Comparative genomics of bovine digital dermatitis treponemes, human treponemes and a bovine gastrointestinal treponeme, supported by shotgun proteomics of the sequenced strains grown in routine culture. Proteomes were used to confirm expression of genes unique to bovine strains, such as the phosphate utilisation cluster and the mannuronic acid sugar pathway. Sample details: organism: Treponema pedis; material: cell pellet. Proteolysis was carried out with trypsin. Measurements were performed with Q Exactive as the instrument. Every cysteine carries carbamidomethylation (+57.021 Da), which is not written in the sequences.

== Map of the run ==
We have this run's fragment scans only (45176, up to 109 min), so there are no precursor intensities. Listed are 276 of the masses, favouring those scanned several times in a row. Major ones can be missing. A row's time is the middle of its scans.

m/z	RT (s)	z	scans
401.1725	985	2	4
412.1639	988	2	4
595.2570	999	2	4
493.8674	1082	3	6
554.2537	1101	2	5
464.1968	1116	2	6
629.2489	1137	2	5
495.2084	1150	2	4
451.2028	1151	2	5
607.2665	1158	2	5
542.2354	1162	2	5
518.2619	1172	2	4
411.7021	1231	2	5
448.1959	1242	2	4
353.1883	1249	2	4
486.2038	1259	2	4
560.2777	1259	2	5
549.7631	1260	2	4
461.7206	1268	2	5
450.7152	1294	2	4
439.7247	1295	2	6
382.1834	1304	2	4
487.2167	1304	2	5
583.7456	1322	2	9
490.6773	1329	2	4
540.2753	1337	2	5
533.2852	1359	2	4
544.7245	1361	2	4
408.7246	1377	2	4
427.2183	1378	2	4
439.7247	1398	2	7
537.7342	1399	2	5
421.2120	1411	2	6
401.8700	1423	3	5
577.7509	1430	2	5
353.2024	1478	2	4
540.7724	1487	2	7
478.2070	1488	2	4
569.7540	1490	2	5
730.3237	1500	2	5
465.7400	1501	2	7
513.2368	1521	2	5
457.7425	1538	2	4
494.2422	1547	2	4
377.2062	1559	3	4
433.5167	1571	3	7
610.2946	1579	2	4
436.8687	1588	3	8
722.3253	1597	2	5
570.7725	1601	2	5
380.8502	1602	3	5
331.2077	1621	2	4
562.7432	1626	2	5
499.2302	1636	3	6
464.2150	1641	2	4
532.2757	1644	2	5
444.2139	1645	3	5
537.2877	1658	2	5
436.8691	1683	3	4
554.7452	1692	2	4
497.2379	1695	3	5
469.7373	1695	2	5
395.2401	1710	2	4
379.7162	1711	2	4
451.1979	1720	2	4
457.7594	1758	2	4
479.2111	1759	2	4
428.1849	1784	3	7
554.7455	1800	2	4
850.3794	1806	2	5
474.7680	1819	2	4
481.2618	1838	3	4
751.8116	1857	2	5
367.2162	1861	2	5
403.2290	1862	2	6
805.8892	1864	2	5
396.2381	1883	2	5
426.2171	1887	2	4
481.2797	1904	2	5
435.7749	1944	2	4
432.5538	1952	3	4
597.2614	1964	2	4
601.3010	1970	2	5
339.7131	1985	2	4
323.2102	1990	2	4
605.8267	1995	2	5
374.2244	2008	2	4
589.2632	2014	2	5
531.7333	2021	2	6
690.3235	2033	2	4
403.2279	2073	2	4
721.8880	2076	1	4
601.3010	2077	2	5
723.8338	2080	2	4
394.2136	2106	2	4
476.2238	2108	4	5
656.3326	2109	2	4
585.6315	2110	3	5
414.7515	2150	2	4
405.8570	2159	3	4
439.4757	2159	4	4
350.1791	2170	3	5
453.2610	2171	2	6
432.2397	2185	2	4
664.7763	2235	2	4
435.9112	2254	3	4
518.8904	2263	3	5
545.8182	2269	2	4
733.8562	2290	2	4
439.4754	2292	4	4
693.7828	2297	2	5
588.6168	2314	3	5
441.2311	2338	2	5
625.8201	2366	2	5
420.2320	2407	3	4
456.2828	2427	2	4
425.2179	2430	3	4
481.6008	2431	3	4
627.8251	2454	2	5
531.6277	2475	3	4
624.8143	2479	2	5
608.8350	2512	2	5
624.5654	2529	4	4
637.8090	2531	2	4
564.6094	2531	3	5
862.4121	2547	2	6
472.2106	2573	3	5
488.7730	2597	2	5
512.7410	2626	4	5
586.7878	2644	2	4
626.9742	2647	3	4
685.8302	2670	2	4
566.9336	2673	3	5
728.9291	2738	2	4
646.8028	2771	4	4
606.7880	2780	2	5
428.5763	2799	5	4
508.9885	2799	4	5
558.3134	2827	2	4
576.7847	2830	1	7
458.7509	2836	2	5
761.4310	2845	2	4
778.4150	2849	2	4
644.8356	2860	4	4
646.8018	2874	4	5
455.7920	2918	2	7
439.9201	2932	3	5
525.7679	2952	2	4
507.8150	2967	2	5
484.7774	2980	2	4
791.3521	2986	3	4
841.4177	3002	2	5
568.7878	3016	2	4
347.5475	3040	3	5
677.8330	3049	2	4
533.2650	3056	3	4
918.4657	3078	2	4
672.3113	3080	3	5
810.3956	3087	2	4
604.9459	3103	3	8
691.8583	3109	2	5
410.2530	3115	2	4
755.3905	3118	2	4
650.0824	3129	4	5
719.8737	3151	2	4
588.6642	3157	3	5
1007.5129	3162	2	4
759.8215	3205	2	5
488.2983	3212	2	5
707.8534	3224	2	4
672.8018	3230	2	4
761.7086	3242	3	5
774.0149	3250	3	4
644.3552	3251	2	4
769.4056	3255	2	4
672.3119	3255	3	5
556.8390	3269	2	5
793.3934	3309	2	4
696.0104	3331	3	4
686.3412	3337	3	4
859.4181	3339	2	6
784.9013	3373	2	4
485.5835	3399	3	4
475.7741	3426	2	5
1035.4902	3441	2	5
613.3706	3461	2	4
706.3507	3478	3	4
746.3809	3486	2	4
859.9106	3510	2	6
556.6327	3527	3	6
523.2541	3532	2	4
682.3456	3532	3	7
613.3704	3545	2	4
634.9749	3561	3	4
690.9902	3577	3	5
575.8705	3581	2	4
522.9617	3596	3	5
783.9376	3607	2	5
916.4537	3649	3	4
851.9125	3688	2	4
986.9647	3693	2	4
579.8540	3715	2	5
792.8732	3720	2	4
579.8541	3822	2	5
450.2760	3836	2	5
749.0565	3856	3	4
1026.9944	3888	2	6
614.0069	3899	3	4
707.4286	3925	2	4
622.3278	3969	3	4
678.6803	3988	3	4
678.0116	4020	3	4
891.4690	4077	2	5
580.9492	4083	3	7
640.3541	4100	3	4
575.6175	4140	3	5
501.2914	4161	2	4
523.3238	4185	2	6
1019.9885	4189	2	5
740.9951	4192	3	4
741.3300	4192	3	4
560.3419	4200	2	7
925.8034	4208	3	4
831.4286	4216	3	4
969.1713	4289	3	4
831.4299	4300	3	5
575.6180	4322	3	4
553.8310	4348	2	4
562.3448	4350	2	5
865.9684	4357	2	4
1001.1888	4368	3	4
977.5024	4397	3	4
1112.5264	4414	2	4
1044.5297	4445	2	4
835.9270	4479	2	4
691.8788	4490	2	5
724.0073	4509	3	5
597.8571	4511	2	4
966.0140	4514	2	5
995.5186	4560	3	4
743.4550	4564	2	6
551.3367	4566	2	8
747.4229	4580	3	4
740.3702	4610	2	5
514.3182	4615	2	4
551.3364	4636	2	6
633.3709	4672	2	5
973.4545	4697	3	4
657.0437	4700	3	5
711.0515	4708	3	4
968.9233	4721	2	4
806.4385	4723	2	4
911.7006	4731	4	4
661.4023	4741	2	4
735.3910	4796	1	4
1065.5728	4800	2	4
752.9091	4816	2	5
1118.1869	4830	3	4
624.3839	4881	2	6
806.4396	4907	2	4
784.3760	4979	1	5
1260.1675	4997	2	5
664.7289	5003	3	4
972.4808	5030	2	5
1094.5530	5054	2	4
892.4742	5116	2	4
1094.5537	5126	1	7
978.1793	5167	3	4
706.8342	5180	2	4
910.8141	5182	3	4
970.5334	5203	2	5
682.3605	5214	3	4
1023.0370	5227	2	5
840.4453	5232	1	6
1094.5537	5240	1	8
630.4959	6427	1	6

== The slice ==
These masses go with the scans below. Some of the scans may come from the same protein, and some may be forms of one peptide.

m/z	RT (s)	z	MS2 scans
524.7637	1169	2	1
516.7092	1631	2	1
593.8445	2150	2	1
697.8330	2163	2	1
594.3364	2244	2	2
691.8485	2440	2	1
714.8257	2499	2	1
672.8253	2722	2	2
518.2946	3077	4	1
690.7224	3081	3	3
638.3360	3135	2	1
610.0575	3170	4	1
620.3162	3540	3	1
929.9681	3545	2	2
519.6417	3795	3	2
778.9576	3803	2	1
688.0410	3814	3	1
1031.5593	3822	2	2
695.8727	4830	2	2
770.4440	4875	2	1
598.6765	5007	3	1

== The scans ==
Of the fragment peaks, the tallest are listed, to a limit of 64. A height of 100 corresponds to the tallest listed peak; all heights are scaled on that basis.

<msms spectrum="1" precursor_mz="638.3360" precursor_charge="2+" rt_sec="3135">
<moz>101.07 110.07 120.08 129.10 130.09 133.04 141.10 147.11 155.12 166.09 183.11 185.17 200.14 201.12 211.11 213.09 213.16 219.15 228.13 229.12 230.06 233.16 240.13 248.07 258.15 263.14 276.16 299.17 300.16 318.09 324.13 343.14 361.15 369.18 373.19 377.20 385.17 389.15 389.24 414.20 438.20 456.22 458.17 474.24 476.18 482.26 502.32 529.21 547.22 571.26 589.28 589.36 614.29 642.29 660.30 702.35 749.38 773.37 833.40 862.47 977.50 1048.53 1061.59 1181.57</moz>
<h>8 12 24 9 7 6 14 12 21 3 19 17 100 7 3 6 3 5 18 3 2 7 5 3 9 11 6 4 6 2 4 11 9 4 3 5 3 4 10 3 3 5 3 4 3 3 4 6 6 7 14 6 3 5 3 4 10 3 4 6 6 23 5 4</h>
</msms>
Best hit: NIADICSIIEK [0.99]
Peak identities: y_1 +K (147.11); y_2 +E (276.16); y_3 +I (389.24); y_4 +I (502.32); y_5 +S (589.36); y_6 +C (749.38); y_7 +I (862.47); y_8 +D (977.50); y_9 +A (1048.53); b_2 +NI (228.13); b_3 +A (299.17); b_4 +D (414.20); y_1-H2O (129.10); y_1-NH3 (130.09); y_2-H2O (258.15); b_2-NH3 (211.11); a_2 (200.14); internal SI-H2O (183.11); internal SI (201.12); internal DI (229.12); internal CS-H2O (230.06); internal CS (248.07); internal IAD (300.16); internal ICS-H2O (343.14); internal ICS (361.15); internal DIC (389.15); internal DICS (476.18); imm C(cam) (133.04)

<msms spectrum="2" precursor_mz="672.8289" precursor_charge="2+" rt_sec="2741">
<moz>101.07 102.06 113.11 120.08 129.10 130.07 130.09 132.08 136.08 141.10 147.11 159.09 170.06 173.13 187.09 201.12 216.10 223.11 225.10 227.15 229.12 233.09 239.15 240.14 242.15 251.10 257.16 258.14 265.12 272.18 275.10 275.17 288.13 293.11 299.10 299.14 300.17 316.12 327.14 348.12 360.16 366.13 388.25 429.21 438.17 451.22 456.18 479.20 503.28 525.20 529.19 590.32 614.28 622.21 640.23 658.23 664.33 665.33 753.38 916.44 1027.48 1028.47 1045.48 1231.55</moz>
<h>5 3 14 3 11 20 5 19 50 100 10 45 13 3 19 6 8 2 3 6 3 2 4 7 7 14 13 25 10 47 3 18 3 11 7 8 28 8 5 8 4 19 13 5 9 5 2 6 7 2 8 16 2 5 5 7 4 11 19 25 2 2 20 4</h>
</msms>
Best hit: IWEYYSDIQK [0.99]
Peak identities: y_1 +K (147.11); y_2 +Q (275.17); y_3 +I (388.25); y_4 +D (503.28); y_5 +S (590.32); y_6 +Y (753.38); y_7 +Y (916.44); y_8 +E (1045.48); y_9 +W (1231.55); b_2 +IW (300.17); b_3 +E (429.21); y_1-H2O (129.10); y_1-NH3 (130.09); y_2-H2O (257.16); y_2-NH3 (258.14); y_8-H2O (1027.48); y_8-NH3 (1028.47); a_2 (272.18); internal DI-CO (201.12); internal YS-CO (223.11); internal DI (229.12); internal YS-H2O (233.09); internal IQ (242.15); internal YS (251.10); internal EY-CO (265.12); internal EY-H2O (275.10); internal EY (293.11); internal YY-CO (299.14); internal YY (327.14); internal YSD-H2O (348.12); internal YSD (366.13); internal EYY-H2O (438.17); internal EYY (456.18); internal YYSD (529.19); imm Q (101.07); imm E (102.06); imm Y (136.08); imm W (159.09)

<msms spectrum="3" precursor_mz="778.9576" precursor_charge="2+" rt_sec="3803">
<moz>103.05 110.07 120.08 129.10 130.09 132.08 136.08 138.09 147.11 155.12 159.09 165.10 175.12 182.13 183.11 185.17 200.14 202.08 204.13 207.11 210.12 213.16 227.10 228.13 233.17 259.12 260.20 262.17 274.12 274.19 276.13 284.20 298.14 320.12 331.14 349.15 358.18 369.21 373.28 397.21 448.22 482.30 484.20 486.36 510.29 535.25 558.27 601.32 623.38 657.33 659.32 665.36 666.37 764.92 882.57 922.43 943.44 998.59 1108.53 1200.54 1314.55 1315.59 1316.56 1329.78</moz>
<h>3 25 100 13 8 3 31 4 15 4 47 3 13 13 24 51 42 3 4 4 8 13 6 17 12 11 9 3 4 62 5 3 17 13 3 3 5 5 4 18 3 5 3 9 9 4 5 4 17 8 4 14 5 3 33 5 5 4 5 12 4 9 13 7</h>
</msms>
Best hit: QVFSNVPEAVLLLK [0.90]
Peak identities: y_1 +K (147.11); y_2 +L (260.20); y_3 +L (373.28); y_4 +L (486.36); y_8 (882.57); y_12 (1329.78); b_2 +QV (228.13); y_1-H2O (129.10); y_1-NH3 (130.09); b_2-H2O (210.12); b_3-NH3 (358.18); b_5-H2O (558.27); b_6-H2O (657.33); a_2 (200.14); internal AVL (284.20); internal PEA (298.14); internal FSN-H2O (331.14); internal FSN (349.15); internal VPEA (397.21); internal VFSN (448.22); internal PEAVL (510.29); internal PEAVLL (623.38); imm F (120.08)

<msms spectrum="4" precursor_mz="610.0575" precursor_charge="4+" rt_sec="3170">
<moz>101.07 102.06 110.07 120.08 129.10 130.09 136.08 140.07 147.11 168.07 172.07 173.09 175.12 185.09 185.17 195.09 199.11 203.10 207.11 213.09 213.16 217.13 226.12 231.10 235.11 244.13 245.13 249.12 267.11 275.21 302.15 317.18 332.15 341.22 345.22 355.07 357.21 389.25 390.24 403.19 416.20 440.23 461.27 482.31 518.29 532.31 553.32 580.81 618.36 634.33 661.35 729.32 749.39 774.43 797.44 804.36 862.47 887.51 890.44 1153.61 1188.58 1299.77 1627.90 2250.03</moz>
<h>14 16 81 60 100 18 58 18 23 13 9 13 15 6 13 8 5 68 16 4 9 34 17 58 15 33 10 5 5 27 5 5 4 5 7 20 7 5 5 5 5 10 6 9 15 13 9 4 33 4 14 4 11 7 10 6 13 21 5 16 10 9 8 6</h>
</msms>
Best hit: TETPFGNLYFNHEIIEAADKK [0.99]
Peak identities: y_1 +K (147.11); y_2 +K (275.21); y_3 +D (390.24); y_4 +A (461.27); y_5 +A (532.31); y_6 +E (661.35); y_7 +I (774.43); y_8 +I (887.51); y_10 +HE (1153.61); y_11++ +N (634.33); b_2 +TE (231.10); b_3 +T (332.15); y_1-H2O (129.10); y_1-NH3 (130.09); b_2-H2O (213.09); b_7-H2O (729.32); a_2 (203.10); internal GN (172.07); internal TP (199.11); internal PF-CO (217.13); internal DK (244.13); internal PF (245.13); internal HE (267.11); internal PFG (302.15); imm E (102.06); imm H (110.07); imm F (120.08); imm Y (136.08)

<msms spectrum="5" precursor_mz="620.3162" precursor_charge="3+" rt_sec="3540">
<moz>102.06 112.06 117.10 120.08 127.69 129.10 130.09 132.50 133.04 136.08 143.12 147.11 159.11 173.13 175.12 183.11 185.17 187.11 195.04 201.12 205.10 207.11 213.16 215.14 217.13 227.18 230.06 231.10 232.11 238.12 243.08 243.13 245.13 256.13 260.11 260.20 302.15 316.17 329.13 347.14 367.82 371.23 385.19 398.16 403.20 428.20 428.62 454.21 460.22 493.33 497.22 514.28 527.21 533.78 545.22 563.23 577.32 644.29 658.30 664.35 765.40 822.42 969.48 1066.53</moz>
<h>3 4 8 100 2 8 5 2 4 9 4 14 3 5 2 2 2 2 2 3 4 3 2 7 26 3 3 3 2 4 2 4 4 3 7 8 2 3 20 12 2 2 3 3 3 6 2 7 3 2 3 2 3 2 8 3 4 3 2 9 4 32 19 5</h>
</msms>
Best hit: VCSVISFPFGTSSTEIK [0.99]
Peak identities: y_1 +K (147.11); y_2 +I (260.20); y_5 +STE (577.32); y_6 +S (664.35); y_7 +T (765.40); y_8 +G (822.42); y_9 +F (969.48); y_10 +P (1066.53); y_10++ (533.78); b_2 +VC (260.11); b_3 +S (347.14); y_1-H2O (129.10); y_1-NH3 (130.09); y_3-H2O (371.23); b_3-H2O (329.13); b_4-H2O (428.20); a_2 (232.11); internal SV-CO (159.11); internal IS-CO (173.13); internal IS-H2O (183.11); internal VI-CO (185.17); internal SV (187.11); internal IS (201.12); internal VI (213.16); internal EI-CO (215.14); internal FP-CO (217.13); internal TE (231.10); internal EI (243.13); internal FP (245.13); internal PFG (302.15); internal PFGT (403.20); imm E (102.06); imm F (120.08); imm C(cam) (133.04)

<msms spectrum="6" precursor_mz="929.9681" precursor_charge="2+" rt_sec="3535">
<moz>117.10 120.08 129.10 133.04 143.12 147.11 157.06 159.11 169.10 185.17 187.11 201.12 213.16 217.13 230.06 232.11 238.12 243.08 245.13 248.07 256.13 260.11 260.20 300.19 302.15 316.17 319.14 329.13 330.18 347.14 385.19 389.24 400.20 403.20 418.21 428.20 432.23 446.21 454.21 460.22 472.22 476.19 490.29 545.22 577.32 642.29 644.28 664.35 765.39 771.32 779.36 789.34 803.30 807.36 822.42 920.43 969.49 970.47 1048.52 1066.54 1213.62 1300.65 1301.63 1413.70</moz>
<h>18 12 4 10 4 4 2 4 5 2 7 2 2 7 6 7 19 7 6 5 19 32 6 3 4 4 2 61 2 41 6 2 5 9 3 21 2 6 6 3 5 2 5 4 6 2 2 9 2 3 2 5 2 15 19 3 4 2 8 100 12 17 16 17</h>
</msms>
The same neutral mass as scan 5, in a different charge state and at about the same time. Recurring here: scan 5's y_1, y_2, y_5, y_6, y_7, y_8, y_9 and y_10.
Best hit: VCSVISFPFGTSSTEIK [0.99]
Peak identities: y_1 +K (147.11); y_2 +I (260.20); y_3 +E (389.24); y_4 +T (490.29); y_5 +S (577.32); y_6 +S (664.35); y_7 +T (765.39); y_8 +G (822.42); y_9 +F (969.49); y_10 +P (1066.54); y_11 +F (1213.62); y_12 +S (1300.65); b_2 +VC (260.11); b_3 +S (347.14); b_4 +V (446.21); y_1-H2O (129.10); y_8-NH3++ (403.20); y_10-H2O (1048.52); b_3-H2O (329.13); b_4-H2O (428.20); a_2 (232.11); a_3 (319.14); a_4 (418.21); internal SV-CO (159.11); internal SV-H2O (169.10); internal VI-CO (185.17); internal SV (187.11); internal IS (201.12); internal VI (213.16); internal FP-CO (217.13); internal CS-H2O (230.06); internal FP (245.13); internal CS (248.07); internal SVI (300.19); internal PFG (302.15); internal CSVI (460.22); imm F (120.08); imm C(cam) (133.04)

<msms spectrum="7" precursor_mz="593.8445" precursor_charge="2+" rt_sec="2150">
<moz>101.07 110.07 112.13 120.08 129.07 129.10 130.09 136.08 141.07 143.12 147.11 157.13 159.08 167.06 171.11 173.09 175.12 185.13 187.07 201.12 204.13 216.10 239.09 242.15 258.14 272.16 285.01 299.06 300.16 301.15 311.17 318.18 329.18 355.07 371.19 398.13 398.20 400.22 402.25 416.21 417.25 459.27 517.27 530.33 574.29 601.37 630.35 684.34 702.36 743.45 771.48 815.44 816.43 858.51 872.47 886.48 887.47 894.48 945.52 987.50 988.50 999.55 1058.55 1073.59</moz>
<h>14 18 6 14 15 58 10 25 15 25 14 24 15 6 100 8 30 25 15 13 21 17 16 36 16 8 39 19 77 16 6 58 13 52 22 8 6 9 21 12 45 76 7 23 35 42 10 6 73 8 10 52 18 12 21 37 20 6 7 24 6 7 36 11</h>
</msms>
Best hit: IGASSGIAIVNGK [0.99]
Peak identities: y_1 +K (147.11); y_2 +G (204.13); y_3 +N (318.18); y_4 +V (417.25); y_5 +I (530.33); y_6 +A (601.37); y_8 +GI (771.48); y_9 +S (858.51); y_12 +GAS (1073.59); b_2 +IG (171.11); b_3 +A (242.15); b_4 +S (329.18); b_5 +S (416.21); y_1-H2O (129.10); y_1-NH3 (130.09); y_3-NH3 (301.15); y_4-NH3 (400.22); y_11-NH3 (999.55); b_4-H2O (311.17); b_5-H2O (398.20); a_2 (143.12); internal GAS (216.10); internal SGI (258.14)

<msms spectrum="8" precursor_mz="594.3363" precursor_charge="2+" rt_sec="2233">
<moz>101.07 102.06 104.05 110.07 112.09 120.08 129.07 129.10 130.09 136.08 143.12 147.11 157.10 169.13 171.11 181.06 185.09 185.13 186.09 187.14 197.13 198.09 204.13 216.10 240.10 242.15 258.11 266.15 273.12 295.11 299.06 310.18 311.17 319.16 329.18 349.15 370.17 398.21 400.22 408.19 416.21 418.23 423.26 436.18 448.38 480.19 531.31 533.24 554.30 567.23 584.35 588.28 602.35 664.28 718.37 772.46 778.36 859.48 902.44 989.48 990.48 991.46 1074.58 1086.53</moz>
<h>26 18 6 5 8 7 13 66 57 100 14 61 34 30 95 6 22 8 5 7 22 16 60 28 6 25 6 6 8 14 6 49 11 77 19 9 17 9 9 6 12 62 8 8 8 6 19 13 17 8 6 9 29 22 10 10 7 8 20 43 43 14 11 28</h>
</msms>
Compared with scan 7, this peptide measures about 0.98 Da heavier. The peaks in common include scan 7's b_2, b_3, b_4, b_5, y_1 and y_2. Moved by the same mass: scan 7's y_3 to 319.16, y_4 to 418.23, y_5 to 531.31, y_6 to 602.35, y_8 to 772.46.
Best hit: IGASSGIAIVN[+0.9840]GK [0.99]
Peak identities: y_1 +K (147.11); y_2 +G (204.13); y_3 +N[+0.9840] (319.16); y_4 +V (418.23); y_5 +I (531.31); y_6 +A (602.35); y_8 +GI (772.46); y_9 +S (859.48); y_12 +GAS (1074.58); b_2 +IG (171.11); b_3 +A (242.15); b_4 +S (329.18); b_5 +S (416.21); y_1-H2O (129.10); y_1-NH3 (130.09); y_4-H2O (400.22); b_4-H2O (311.17); b_5-H2O (398.21); a_2 (143.12); internal GA-CO (101.07); internal GA (129.07); internal IA (185.13); internal GAS-H2O (198.09); internal GAS (216.10)

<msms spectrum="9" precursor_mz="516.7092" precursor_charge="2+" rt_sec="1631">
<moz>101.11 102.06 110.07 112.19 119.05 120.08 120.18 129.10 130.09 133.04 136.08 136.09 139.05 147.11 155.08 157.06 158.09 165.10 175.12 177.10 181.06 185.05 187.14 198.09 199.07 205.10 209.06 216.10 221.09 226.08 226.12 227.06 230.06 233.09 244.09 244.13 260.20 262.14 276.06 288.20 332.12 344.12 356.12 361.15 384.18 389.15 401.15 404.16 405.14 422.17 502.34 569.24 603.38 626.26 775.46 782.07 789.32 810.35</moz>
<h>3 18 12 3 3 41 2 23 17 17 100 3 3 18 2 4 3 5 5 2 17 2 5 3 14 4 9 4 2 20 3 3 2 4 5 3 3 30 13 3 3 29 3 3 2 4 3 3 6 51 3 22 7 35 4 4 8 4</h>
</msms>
Best hit: ENYGFCDK [0.99]
Peak identities: y_1 +K (147.11); y_2 +D (262.14); y_3 +C (422.17); y_4 +F (569.24); y_5 +G (626.26); y_6 +Y (789.32); b_2 +EN (244.09); y_1-H2O (129.10); y_1-NH3 (130.09); y_2-H2O (244.13); y_3-H2O (404.16); y_3-NH3 (405.14); b_2-H2O (226.08); b_2-NH3 (227.06); b_3-H2O (389.15); a_1 (102.06); a_2 (216.10); internal GF-CO (177.10); internal GF (205.10); internal YG (221.09); internal CD (276.06); imm K (101.11); imm F (120.08); imm C(cam) (133.04); imm Y (136.08)

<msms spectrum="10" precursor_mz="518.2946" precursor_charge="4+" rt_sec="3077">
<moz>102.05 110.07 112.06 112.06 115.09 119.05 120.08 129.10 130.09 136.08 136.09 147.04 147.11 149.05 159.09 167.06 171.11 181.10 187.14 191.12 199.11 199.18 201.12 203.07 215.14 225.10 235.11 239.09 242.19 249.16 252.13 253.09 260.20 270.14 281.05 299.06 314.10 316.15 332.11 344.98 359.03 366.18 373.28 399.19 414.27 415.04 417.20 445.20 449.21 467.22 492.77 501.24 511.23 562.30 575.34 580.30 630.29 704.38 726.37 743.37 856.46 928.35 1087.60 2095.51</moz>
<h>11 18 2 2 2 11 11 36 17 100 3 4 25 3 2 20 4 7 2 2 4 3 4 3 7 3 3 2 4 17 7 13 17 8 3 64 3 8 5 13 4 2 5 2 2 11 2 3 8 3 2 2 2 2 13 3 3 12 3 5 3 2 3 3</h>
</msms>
Best hit: YIDHTLLKPTALESDIIK [0.99]
Peak identities: y_1 +K (147.11); y_2 +I (260.20); y_3 +I (373.28); y_3++ (187.14); y_5 +SD (575.34); y_6 +E (704.38); b_5 (630.29); b_6 +L (743.37); b_7 +L (856.46); b_8++ +K (492.77); y_1-H2O (129.10); y_1-NH3 (130.09); y_2-H2O (242.19); b_4-H2O (511.23); a_2 (249.16); internal PT-CO (171.11); internal PT-H2O (181.10); internal PT (199.11); internal SD (203.07); internal TL (215.14); internal DH-CO (225.10); internal PTA-H2O (252.13); internal DH (253.09); internal PTA (270.14); internal ESD-H2O (314.10); internal SDI (316.15); internal ESD (332.11); internal IDH (366.18); internal IDHT (467.22); imm E (102.05); imm H (110.07); imm Y (136.08)

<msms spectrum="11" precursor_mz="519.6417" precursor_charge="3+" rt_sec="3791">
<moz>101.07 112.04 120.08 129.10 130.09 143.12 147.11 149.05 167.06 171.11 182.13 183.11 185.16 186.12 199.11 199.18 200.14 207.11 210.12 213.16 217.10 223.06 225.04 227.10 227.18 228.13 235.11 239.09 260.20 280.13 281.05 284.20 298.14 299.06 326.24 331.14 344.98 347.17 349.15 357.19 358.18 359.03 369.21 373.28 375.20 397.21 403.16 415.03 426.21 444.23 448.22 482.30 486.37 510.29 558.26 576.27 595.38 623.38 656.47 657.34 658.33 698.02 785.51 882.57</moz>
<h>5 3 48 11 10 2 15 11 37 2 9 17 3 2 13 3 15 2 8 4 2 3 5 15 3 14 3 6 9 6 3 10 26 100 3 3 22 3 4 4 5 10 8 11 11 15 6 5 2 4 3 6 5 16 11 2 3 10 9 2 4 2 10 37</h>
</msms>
Same neutral mass as scan 3, at another charge and at about the same time. The peaks in common include scan 3's b_2, y_1, y_2, y_3, y_4 and y_8.
Best hit: QVFSNVPEAVLLLK [0.99]
Peak identities: y_1 +K (147.11); y_2 +L (260.20); y_3 +L (373.28); y_4 +L (486.37); y_6 +AV (656.47); y_7 +E (785.51); y_8 +P (882.57); b_2 +QV (228.13); b_3 +F (375.20); b_5 +SN (576.27); y_1-H2O (129.10); y_1-NH3 (130.09); b_2-H2O (210.12); b_3-H2O (357.19); b_3-NH3 (358.18); b_5-H2O (558.26); b_6-H2O (657.34); a_1 (101.07); a_2 (200.14); internal PEA-H2O (280.13); internal AVL (284.20); internal PEA (298.14); internal VLL (326.24); internal FSN-H2O (331.14); internal FSN (349.15); internal VPEA (397.21); internal VFSN (448.22); internal PEAVL (510.29); internal PEAVLL (623.38); imm F (120.08)

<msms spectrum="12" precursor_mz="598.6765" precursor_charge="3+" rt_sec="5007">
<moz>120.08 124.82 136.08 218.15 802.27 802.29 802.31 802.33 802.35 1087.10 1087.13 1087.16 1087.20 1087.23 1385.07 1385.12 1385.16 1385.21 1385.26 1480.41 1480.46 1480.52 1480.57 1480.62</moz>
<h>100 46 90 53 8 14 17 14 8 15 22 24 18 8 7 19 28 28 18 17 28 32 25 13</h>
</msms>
Best hit: unknown

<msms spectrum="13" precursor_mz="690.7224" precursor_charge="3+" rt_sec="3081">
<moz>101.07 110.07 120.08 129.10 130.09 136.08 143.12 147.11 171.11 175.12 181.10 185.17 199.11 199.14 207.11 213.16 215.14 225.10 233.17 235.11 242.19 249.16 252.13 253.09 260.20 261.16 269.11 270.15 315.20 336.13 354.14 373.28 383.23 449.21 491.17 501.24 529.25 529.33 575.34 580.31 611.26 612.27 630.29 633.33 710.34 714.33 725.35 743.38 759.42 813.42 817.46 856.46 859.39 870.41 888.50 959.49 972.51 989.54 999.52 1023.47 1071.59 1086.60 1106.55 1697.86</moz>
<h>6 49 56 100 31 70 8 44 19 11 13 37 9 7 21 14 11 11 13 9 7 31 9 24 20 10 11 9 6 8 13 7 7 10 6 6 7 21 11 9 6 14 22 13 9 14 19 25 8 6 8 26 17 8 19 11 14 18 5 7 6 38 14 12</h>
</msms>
Same neutral mass as scan 10, in a different charge state and at about the same time. Recurring here: that scan's b_5, b_6, b_7, y_1, y_2, y_3 and y_5.
Best hit: YIDHTLLKPTALESDIIK [0.99]
Peak identities: y_1 +K (147.11); y_2 +I (260.20); y_3 +I (373.28); y_5 +SD (575.34); y_7 +LE (817.46); y_8 +A (888.50); y_9 +T (989.54); y_10 +P (1086.60); b_5 (630.29); b_6 +L (743.38); b_7 +L (856.46); b_15 (1697.86); y_1-H2O (129.10); y_1-NH3 (130.09); y_2-H2O (242.19); y_9-NH3 (972.51); b_5-H2O (612.27); b_6-H2O (725.35); a_2 (249.16); internal PT-CO (171.11); internal PT-H2O (181.10); internal PT (199.11); internal TL (215.14); internal DH-CO (225.10); internal PTA-H2O (252.13); internal DH (253.09); internal PTA (270.15); internal DHT-H2O (336.13); internal DHT (354.14); internal PTAL (383.23); imm H (110.07); imm Y (136.08)

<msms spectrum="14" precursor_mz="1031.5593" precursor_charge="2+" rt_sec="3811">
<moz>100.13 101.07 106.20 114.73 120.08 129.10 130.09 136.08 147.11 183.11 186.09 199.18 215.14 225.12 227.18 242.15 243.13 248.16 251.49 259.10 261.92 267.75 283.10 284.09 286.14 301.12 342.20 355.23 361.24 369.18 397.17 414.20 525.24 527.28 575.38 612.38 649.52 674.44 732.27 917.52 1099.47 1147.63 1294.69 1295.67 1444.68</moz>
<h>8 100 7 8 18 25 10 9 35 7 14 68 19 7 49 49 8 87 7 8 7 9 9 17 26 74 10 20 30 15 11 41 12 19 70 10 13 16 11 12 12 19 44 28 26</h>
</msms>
Best hit: LLQGDLQFTENEVTLITK [0.99]
Peak identities: y_1 +K (147.11); y_2 +T (248.16); y_3 +I (361.24); y_5 +TL (575.38); y_6 +V (674.44); y_8 +NE (917.52); y_10 +TE (1147.63); y_11 +F (1294.69); b_2 +LL (227.18); b_3 +Q (355.23); b_5 +GD (527.28); y_1-H2O (129.10); y_1-NH3 (130.09); a_2 (199.18); internal QG (186.09); internal TL (215.14); internal LQ (242.15); internal GDL (286.14); internal QGD (301.12); internal LQGD (414.20); imm Q (101.07); imm F (120.08)

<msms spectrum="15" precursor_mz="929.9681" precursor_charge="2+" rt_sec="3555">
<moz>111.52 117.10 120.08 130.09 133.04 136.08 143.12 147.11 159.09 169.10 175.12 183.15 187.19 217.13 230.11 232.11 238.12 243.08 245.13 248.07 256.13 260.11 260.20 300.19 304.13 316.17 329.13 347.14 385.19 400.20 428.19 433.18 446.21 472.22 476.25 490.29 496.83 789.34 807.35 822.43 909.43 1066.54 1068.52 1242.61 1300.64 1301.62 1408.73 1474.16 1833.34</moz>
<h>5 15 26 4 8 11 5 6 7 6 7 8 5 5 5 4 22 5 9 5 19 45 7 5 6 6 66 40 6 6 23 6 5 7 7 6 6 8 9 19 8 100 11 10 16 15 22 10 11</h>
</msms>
The same precursor as scan 6 and at about the same time. Shared peaks include scan 6's b_3, b_4, y_1, y_2, y_4, y_8, y_10 and y_12.
Best hit: VCSVISFPFGTSSTEIK [0.99]
Peak identities: y_1 +K (147.11); y_2 +I (260.20); y_4 +TE (490.29); y_8 (822.43); y_10 +PF (1066.54); y_12 +SF (1300.64); b_2 +VC (260.11); b_3 +S (347.14); b_4 +V (446.21); y_1-NH3 (130.09); y_9-H2O++ (476.25); b_3-H2O (329.13); b_4-H2O (428.19); a_2 (232.11); internal FP-CO (217.13); internal FP (245.13); internal CS (248.07); internal SVI (300.19); imm F (120.08); imm C(cam) (133.04)

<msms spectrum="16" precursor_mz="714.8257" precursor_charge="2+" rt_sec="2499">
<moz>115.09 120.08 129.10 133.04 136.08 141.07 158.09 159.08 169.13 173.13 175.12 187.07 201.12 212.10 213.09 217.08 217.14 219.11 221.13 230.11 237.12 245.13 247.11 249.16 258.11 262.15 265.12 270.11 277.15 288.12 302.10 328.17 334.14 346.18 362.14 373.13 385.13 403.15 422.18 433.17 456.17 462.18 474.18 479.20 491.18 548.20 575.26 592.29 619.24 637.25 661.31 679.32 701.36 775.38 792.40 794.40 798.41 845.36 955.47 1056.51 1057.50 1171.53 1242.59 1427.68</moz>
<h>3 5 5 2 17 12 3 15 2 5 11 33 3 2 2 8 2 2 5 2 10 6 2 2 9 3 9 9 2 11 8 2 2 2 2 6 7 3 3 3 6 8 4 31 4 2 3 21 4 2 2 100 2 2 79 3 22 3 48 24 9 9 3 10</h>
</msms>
Best hit: ADADTYISLGCSR [0.99]
Peak identities: y_1 +R (175.12); y_2 +S (262.15); y_3 +C (422.18); y_4 +G (479.20); y_5 +L (592.29); y_6 +S (679.32); y_7 +I (792.40); y_8 +Y (955.47); y_9 +T (1056.51); y_10 +D (1171.53); y_11 +A (1242.59); b_2 +AD (187.07); b_3 +A (258.11); b_4 +D (373.13); b_5 +T (474.18); b_6 +Y (637.25); y_1-NH3 (158.09); y_2-NH3 (245.13); y_4-NH3 (462.18); y_5-NH3 (575.26); y_6-H2O (661.31); y_7-NH3 (775.38); b_5-H2O (456.17); b_6-H2O (619.24); a_2 (159.08); a_3 (230.11); internal IS-CO (173.13); internal IS (201.12); internal DT (217.08); internal TY-CO (237.12); internal TY-H2O (247.11); internal TY (265.12); internal ADT-H2O (270.11); internal ADT (288.12); internal DAD (302.10); internal DADT (403.15); imm C(cam) (133.04); imm Y (136.08)

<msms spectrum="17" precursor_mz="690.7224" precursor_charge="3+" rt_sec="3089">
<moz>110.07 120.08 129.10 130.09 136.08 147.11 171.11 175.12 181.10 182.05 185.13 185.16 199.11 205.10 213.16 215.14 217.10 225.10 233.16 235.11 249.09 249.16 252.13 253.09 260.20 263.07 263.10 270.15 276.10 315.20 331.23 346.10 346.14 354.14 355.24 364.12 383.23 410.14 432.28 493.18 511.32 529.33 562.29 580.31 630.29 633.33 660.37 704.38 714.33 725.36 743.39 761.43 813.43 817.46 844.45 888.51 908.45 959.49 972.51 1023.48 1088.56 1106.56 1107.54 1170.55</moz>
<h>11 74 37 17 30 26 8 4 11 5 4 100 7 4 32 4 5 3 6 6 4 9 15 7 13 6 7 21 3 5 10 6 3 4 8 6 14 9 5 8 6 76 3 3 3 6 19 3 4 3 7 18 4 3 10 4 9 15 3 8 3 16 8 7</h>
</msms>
Same precursor as scan 13 and at about the same time. Recurring here: that scan's b_5, y_1, y_2, y_7 and y_8.
Best hit: YIDHTLLKPTALESDIIK [0.90]
Peak identities: y_1 +K (147.11); y_2 +I (260.20); y_6 (704.38); y_7 +L (817.46); y_8 +A (888.51); b_5 (630.29); y_1-H2O (129.10); y_1-NH3 (130.09); y_9-NH3 (972.51); b_6-H2O (725.36); a_2 (249.16); imm H (110.07); imm Y (136.08)

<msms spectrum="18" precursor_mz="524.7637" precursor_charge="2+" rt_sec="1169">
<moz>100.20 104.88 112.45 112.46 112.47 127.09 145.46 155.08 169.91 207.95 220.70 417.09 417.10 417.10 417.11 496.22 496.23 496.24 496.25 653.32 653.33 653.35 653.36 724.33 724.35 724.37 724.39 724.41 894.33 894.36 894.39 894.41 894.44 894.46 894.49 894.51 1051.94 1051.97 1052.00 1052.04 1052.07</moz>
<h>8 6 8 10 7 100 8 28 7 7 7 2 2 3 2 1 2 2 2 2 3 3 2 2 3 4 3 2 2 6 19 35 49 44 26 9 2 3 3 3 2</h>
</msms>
Best hit: none found

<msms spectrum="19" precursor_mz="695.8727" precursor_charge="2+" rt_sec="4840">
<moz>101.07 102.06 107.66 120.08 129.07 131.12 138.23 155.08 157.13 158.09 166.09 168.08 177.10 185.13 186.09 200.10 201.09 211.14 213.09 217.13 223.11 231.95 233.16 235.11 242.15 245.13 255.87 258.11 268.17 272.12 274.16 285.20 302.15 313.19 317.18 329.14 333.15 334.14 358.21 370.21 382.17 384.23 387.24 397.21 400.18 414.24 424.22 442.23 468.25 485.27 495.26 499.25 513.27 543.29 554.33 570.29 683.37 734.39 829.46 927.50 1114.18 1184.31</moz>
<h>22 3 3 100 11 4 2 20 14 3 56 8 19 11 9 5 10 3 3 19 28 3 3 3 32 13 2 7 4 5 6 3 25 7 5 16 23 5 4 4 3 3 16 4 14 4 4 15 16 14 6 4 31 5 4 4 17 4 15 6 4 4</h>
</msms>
Best hit: none found

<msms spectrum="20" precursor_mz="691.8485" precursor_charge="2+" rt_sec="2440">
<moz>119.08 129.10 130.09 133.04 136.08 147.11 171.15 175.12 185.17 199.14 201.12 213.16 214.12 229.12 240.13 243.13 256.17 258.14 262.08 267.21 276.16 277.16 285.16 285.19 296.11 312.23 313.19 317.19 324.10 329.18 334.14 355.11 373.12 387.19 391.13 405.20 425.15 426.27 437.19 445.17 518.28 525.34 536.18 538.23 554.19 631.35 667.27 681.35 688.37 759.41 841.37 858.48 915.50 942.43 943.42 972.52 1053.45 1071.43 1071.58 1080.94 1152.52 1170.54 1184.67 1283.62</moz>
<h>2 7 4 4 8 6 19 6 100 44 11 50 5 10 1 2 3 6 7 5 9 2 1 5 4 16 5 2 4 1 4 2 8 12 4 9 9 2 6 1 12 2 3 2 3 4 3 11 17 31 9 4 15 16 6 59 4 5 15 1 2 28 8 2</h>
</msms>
Best hit: VIVETCYLEEK [0.99]
Peak identities: y_1 +K (147.11); y_2 +E (276.16); y_3 +E (405.20); y_4 +L (518.28); y_5 +Y (681.35); y_6 +C (841.37); y_7 +T (942.43); y_9 +VE (1170.54); y_10 +I (1283.62); b_2 +VI (213.16); b_3 +V (312.23); y_1-H2O (129.10); y_1-NH3 (130.09); y_2-H2O (258.14); y_3-H2O (387.19); y_8-H2O (1053.45); y_9-H2O (1152.52); a_2 (185.17); internal VE-CO (201.12); internal VE (229.12); internal LE (243.13); internal TC (262.08); internal YL (277.16); internal CY-CO (296.11); internal CY (324.10); internal ETC-H2O (373.12); internal ETC (391.13); internal TCY (425.15); internal CYL (437.19); internal TCYL (538.23); imm C(cam) (133.04); imm Y (136.08)
Looks chimeric with: VVIVGGVAGGASVAAR, charge 2, m/z 691.91; its peaks: y_1 (175.12); b_2 (199.14); y_3 (317.19); b_6 (525.34); y_7 (631.35); y_8 (688.37); y_9 (759.41); y_10 (858.48); y_11 (915.50); y_12 (972.52)

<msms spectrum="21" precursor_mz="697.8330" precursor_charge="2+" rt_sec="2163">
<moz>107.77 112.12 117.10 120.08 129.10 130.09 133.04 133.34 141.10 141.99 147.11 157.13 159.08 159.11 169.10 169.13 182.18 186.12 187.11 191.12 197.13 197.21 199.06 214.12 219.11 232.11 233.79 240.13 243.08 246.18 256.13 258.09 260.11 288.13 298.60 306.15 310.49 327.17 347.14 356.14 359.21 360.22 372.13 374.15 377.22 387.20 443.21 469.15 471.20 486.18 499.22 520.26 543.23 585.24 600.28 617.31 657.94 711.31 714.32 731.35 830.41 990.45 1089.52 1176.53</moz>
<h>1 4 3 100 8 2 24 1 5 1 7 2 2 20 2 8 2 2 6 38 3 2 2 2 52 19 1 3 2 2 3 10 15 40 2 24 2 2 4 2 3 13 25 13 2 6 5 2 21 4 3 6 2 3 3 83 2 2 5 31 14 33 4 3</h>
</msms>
Best hit: FASVCVNPCNVK [0.99]
Peak identities: y_1 +K (147.11); y_2 +V (246.18); y_3 +N (360.22); y_4 +C (520.26); y_5 +P (617.31); y_6 +N (731.35); y_7 +V (830.41); y_8 +C (990.45); y_9 +V (1089.52); b_2 +FA (219.11); b_3 +S (306.15); y_1-H2O (129.10); y_1-NH3 (130.09); y_5-NH3 (600.28); y_6-NH3 (714.32); b_3-H2O (288.13); b_4-H2O (387.20); a_2 (191.12); internal AS (159.08); internal SV-CO (159.11); internal SV-H2O (169.10); internal VN-CO (186.12); internal SV (187.11); internal VN (214.12); internal VC-CO (232.11); internal PC (258.09); internal VC (260.11); internal SVC (347.14); internal NPC (372.13); internal CVN (374.15); internal CVNP (471.20); internal NPCN (486.18); imm F (120.08); imm C(cam) (133.04)

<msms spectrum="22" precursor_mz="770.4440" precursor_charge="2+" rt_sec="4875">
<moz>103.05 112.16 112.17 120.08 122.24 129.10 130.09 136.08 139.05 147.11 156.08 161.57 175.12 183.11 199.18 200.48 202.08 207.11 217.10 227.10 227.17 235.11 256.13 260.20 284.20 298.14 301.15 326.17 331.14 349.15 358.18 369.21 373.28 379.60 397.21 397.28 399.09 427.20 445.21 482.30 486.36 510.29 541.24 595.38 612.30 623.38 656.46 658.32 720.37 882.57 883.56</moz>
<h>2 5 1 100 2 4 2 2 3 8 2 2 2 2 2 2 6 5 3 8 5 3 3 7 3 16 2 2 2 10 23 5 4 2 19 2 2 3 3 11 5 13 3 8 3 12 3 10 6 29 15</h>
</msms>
Compared with scan 3, the neutral mass is about 17.03 Da lighter. Recurring here: that scan's y_1, y_2, y_3, y_4 and y_8.
Best hit: [-17.0265]-QVFSNVPEAVLLLK [0.99]
Peak identities: y_1 +K (147.11); y_2 +L (260.20); y_3 +L (373.28); y_4 +L (486.36); y_6 +AV (656.46); y_8 +PE (882.57); b_3 +[-17.0265]-QVF (358.18); b_4 +S (445.21); b_6 +NV (658.32); y_1-H2O (129.10); y_1-NH3 (130.09); b_4-H2O (427.20); b_5-H2O (541.24); a_2 (183.11); internal LL-CO (199.18); internal SN (202.08); internal FS-CO (207.11); internal FS-H2O (217.10); internal PE (227.10); internal LL (227.17); internal FS (235.11); internal AVL (284.20); internal PEA (298.14); internal VPE (326.17); internal FSN-H2O (331.14); internal FSN (349.15); internal VPEA (397.21); internal PEAVL (510.29); internal PEAVLL (623.38); imm F (120.08)

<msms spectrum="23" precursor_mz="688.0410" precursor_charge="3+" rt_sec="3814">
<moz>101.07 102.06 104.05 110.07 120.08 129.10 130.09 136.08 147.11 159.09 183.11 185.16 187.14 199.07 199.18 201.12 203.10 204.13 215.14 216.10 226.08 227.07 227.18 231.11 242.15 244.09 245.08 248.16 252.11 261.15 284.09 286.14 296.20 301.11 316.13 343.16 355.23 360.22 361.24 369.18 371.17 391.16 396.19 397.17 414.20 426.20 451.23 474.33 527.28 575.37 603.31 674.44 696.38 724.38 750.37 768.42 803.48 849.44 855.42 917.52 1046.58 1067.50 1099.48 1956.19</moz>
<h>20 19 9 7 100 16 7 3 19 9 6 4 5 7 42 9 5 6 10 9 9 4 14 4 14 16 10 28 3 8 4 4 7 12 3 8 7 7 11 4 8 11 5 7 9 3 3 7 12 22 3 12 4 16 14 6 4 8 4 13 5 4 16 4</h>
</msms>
The same neutral mass as scan 14, in a different charge state and at about the same time. Recurring here: that scan's b_3, b_5, y_1, y_2, y_3, y_5, y_6 and y_8.
Best hit: LLQGDLQFTENEVTLITK [0.99]
Peak identities: y_1 +K (147.11); y_2 +T (248.16); y_3 +I (361.24); y_4 +L (474.33); y_5 +T (575.37); y_6 +V (674.44); y_7 +E (803.48); y_8 +N (917.52); y_9 +E (1046.58); b_2 +LL (227.18); b_3 +Q (355.23); b_5 +GD (527.28); b_7 +LQ (768.42); y_1-H2O (129.10); y_1-NH3 (130.09); a_2 (199.18); internal VT-H2O (183.11); internal TL-CO (187.14); internal VT (201.12); internal TL (215.14); internal EN-CO (216.10); internal EN-H2O (226.08); internal LQ (242.15); internal EN (244.09); internal GDL (286.14); internal QGD (301.11); internal NEV (343.16); internal LQGD (414.20); imm E (102.06); imm F (120.08)

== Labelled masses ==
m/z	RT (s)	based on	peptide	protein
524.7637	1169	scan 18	unassigned	-
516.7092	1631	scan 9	ENYGFCDK	Polyketide cyclase (S6A5D4)
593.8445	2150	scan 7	IGASSGIAIVNGK	deoC
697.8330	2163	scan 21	FASVCVNPCNVK	deoC
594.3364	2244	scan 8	IGASSGIAIVN[+0.9840]GK	deoC
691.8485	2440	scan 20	VIVETCYLEEK	deoC
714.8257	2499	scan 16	ADADTYISLGCSR	deoC
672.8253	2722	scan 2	IWEYYSDIQK	Polyketide cyclase (S6A5D4)
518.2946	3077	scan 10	YIDHTLLKPTALESDIIK	deoC
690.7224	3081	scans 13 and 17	YIDHTLLKPTALESDIIK	deoC
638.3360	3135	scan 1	NIADICSIIEK	deoC
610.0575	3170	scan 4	TETPFGNLYFNHEIIEAADKK	Polyketide cyclase (S6A5D4)
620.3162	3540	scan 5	VCSVISFPFGTSSTEIK	deoC
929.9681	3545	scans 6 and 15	VCSVISFPFGTSSTEIK	deoC
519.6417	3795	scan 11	QVFSNVPEAVLLLK	Polyketide cyclase (S6A5D4)
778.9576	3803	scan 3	QVFSNVPEAVLLLK	Polyketide cyclase (S6A5D4)
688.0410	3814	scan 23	LLQGDLQFTENEVTLITK	deoC
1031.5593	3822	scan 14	LLQGDLQFTENEVTLITK	deoC
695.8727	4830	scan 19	unassigned	-
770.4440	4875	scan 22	[-17.0265]-QVFSNVPEAVLLLK	Polyketide cyclase (S6A5D4)
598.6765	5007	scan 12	unassigned	-

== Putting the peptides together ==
- Scans 1, 5, 6, 7, 8, 10, 13, 14, 15, 16, 17, 20, 21 and 23: 8 peptides of Deoxyribose-phosphate aldolase (deoC, S5ZSM3, Treponema pedis). These scans cover residues 6-23, 33-44, 57-73, 97-114, 125-146 and 191-216 of its 216 residues.
- Scans 2, 3, 4, 9, 11 and 22: 4 peptides of Polyketide cyclase (TPE_2804, S6A5D4, Treponema pedis). These scans cover residues 16-25, 67-95 and 119-132 of its 137 residues.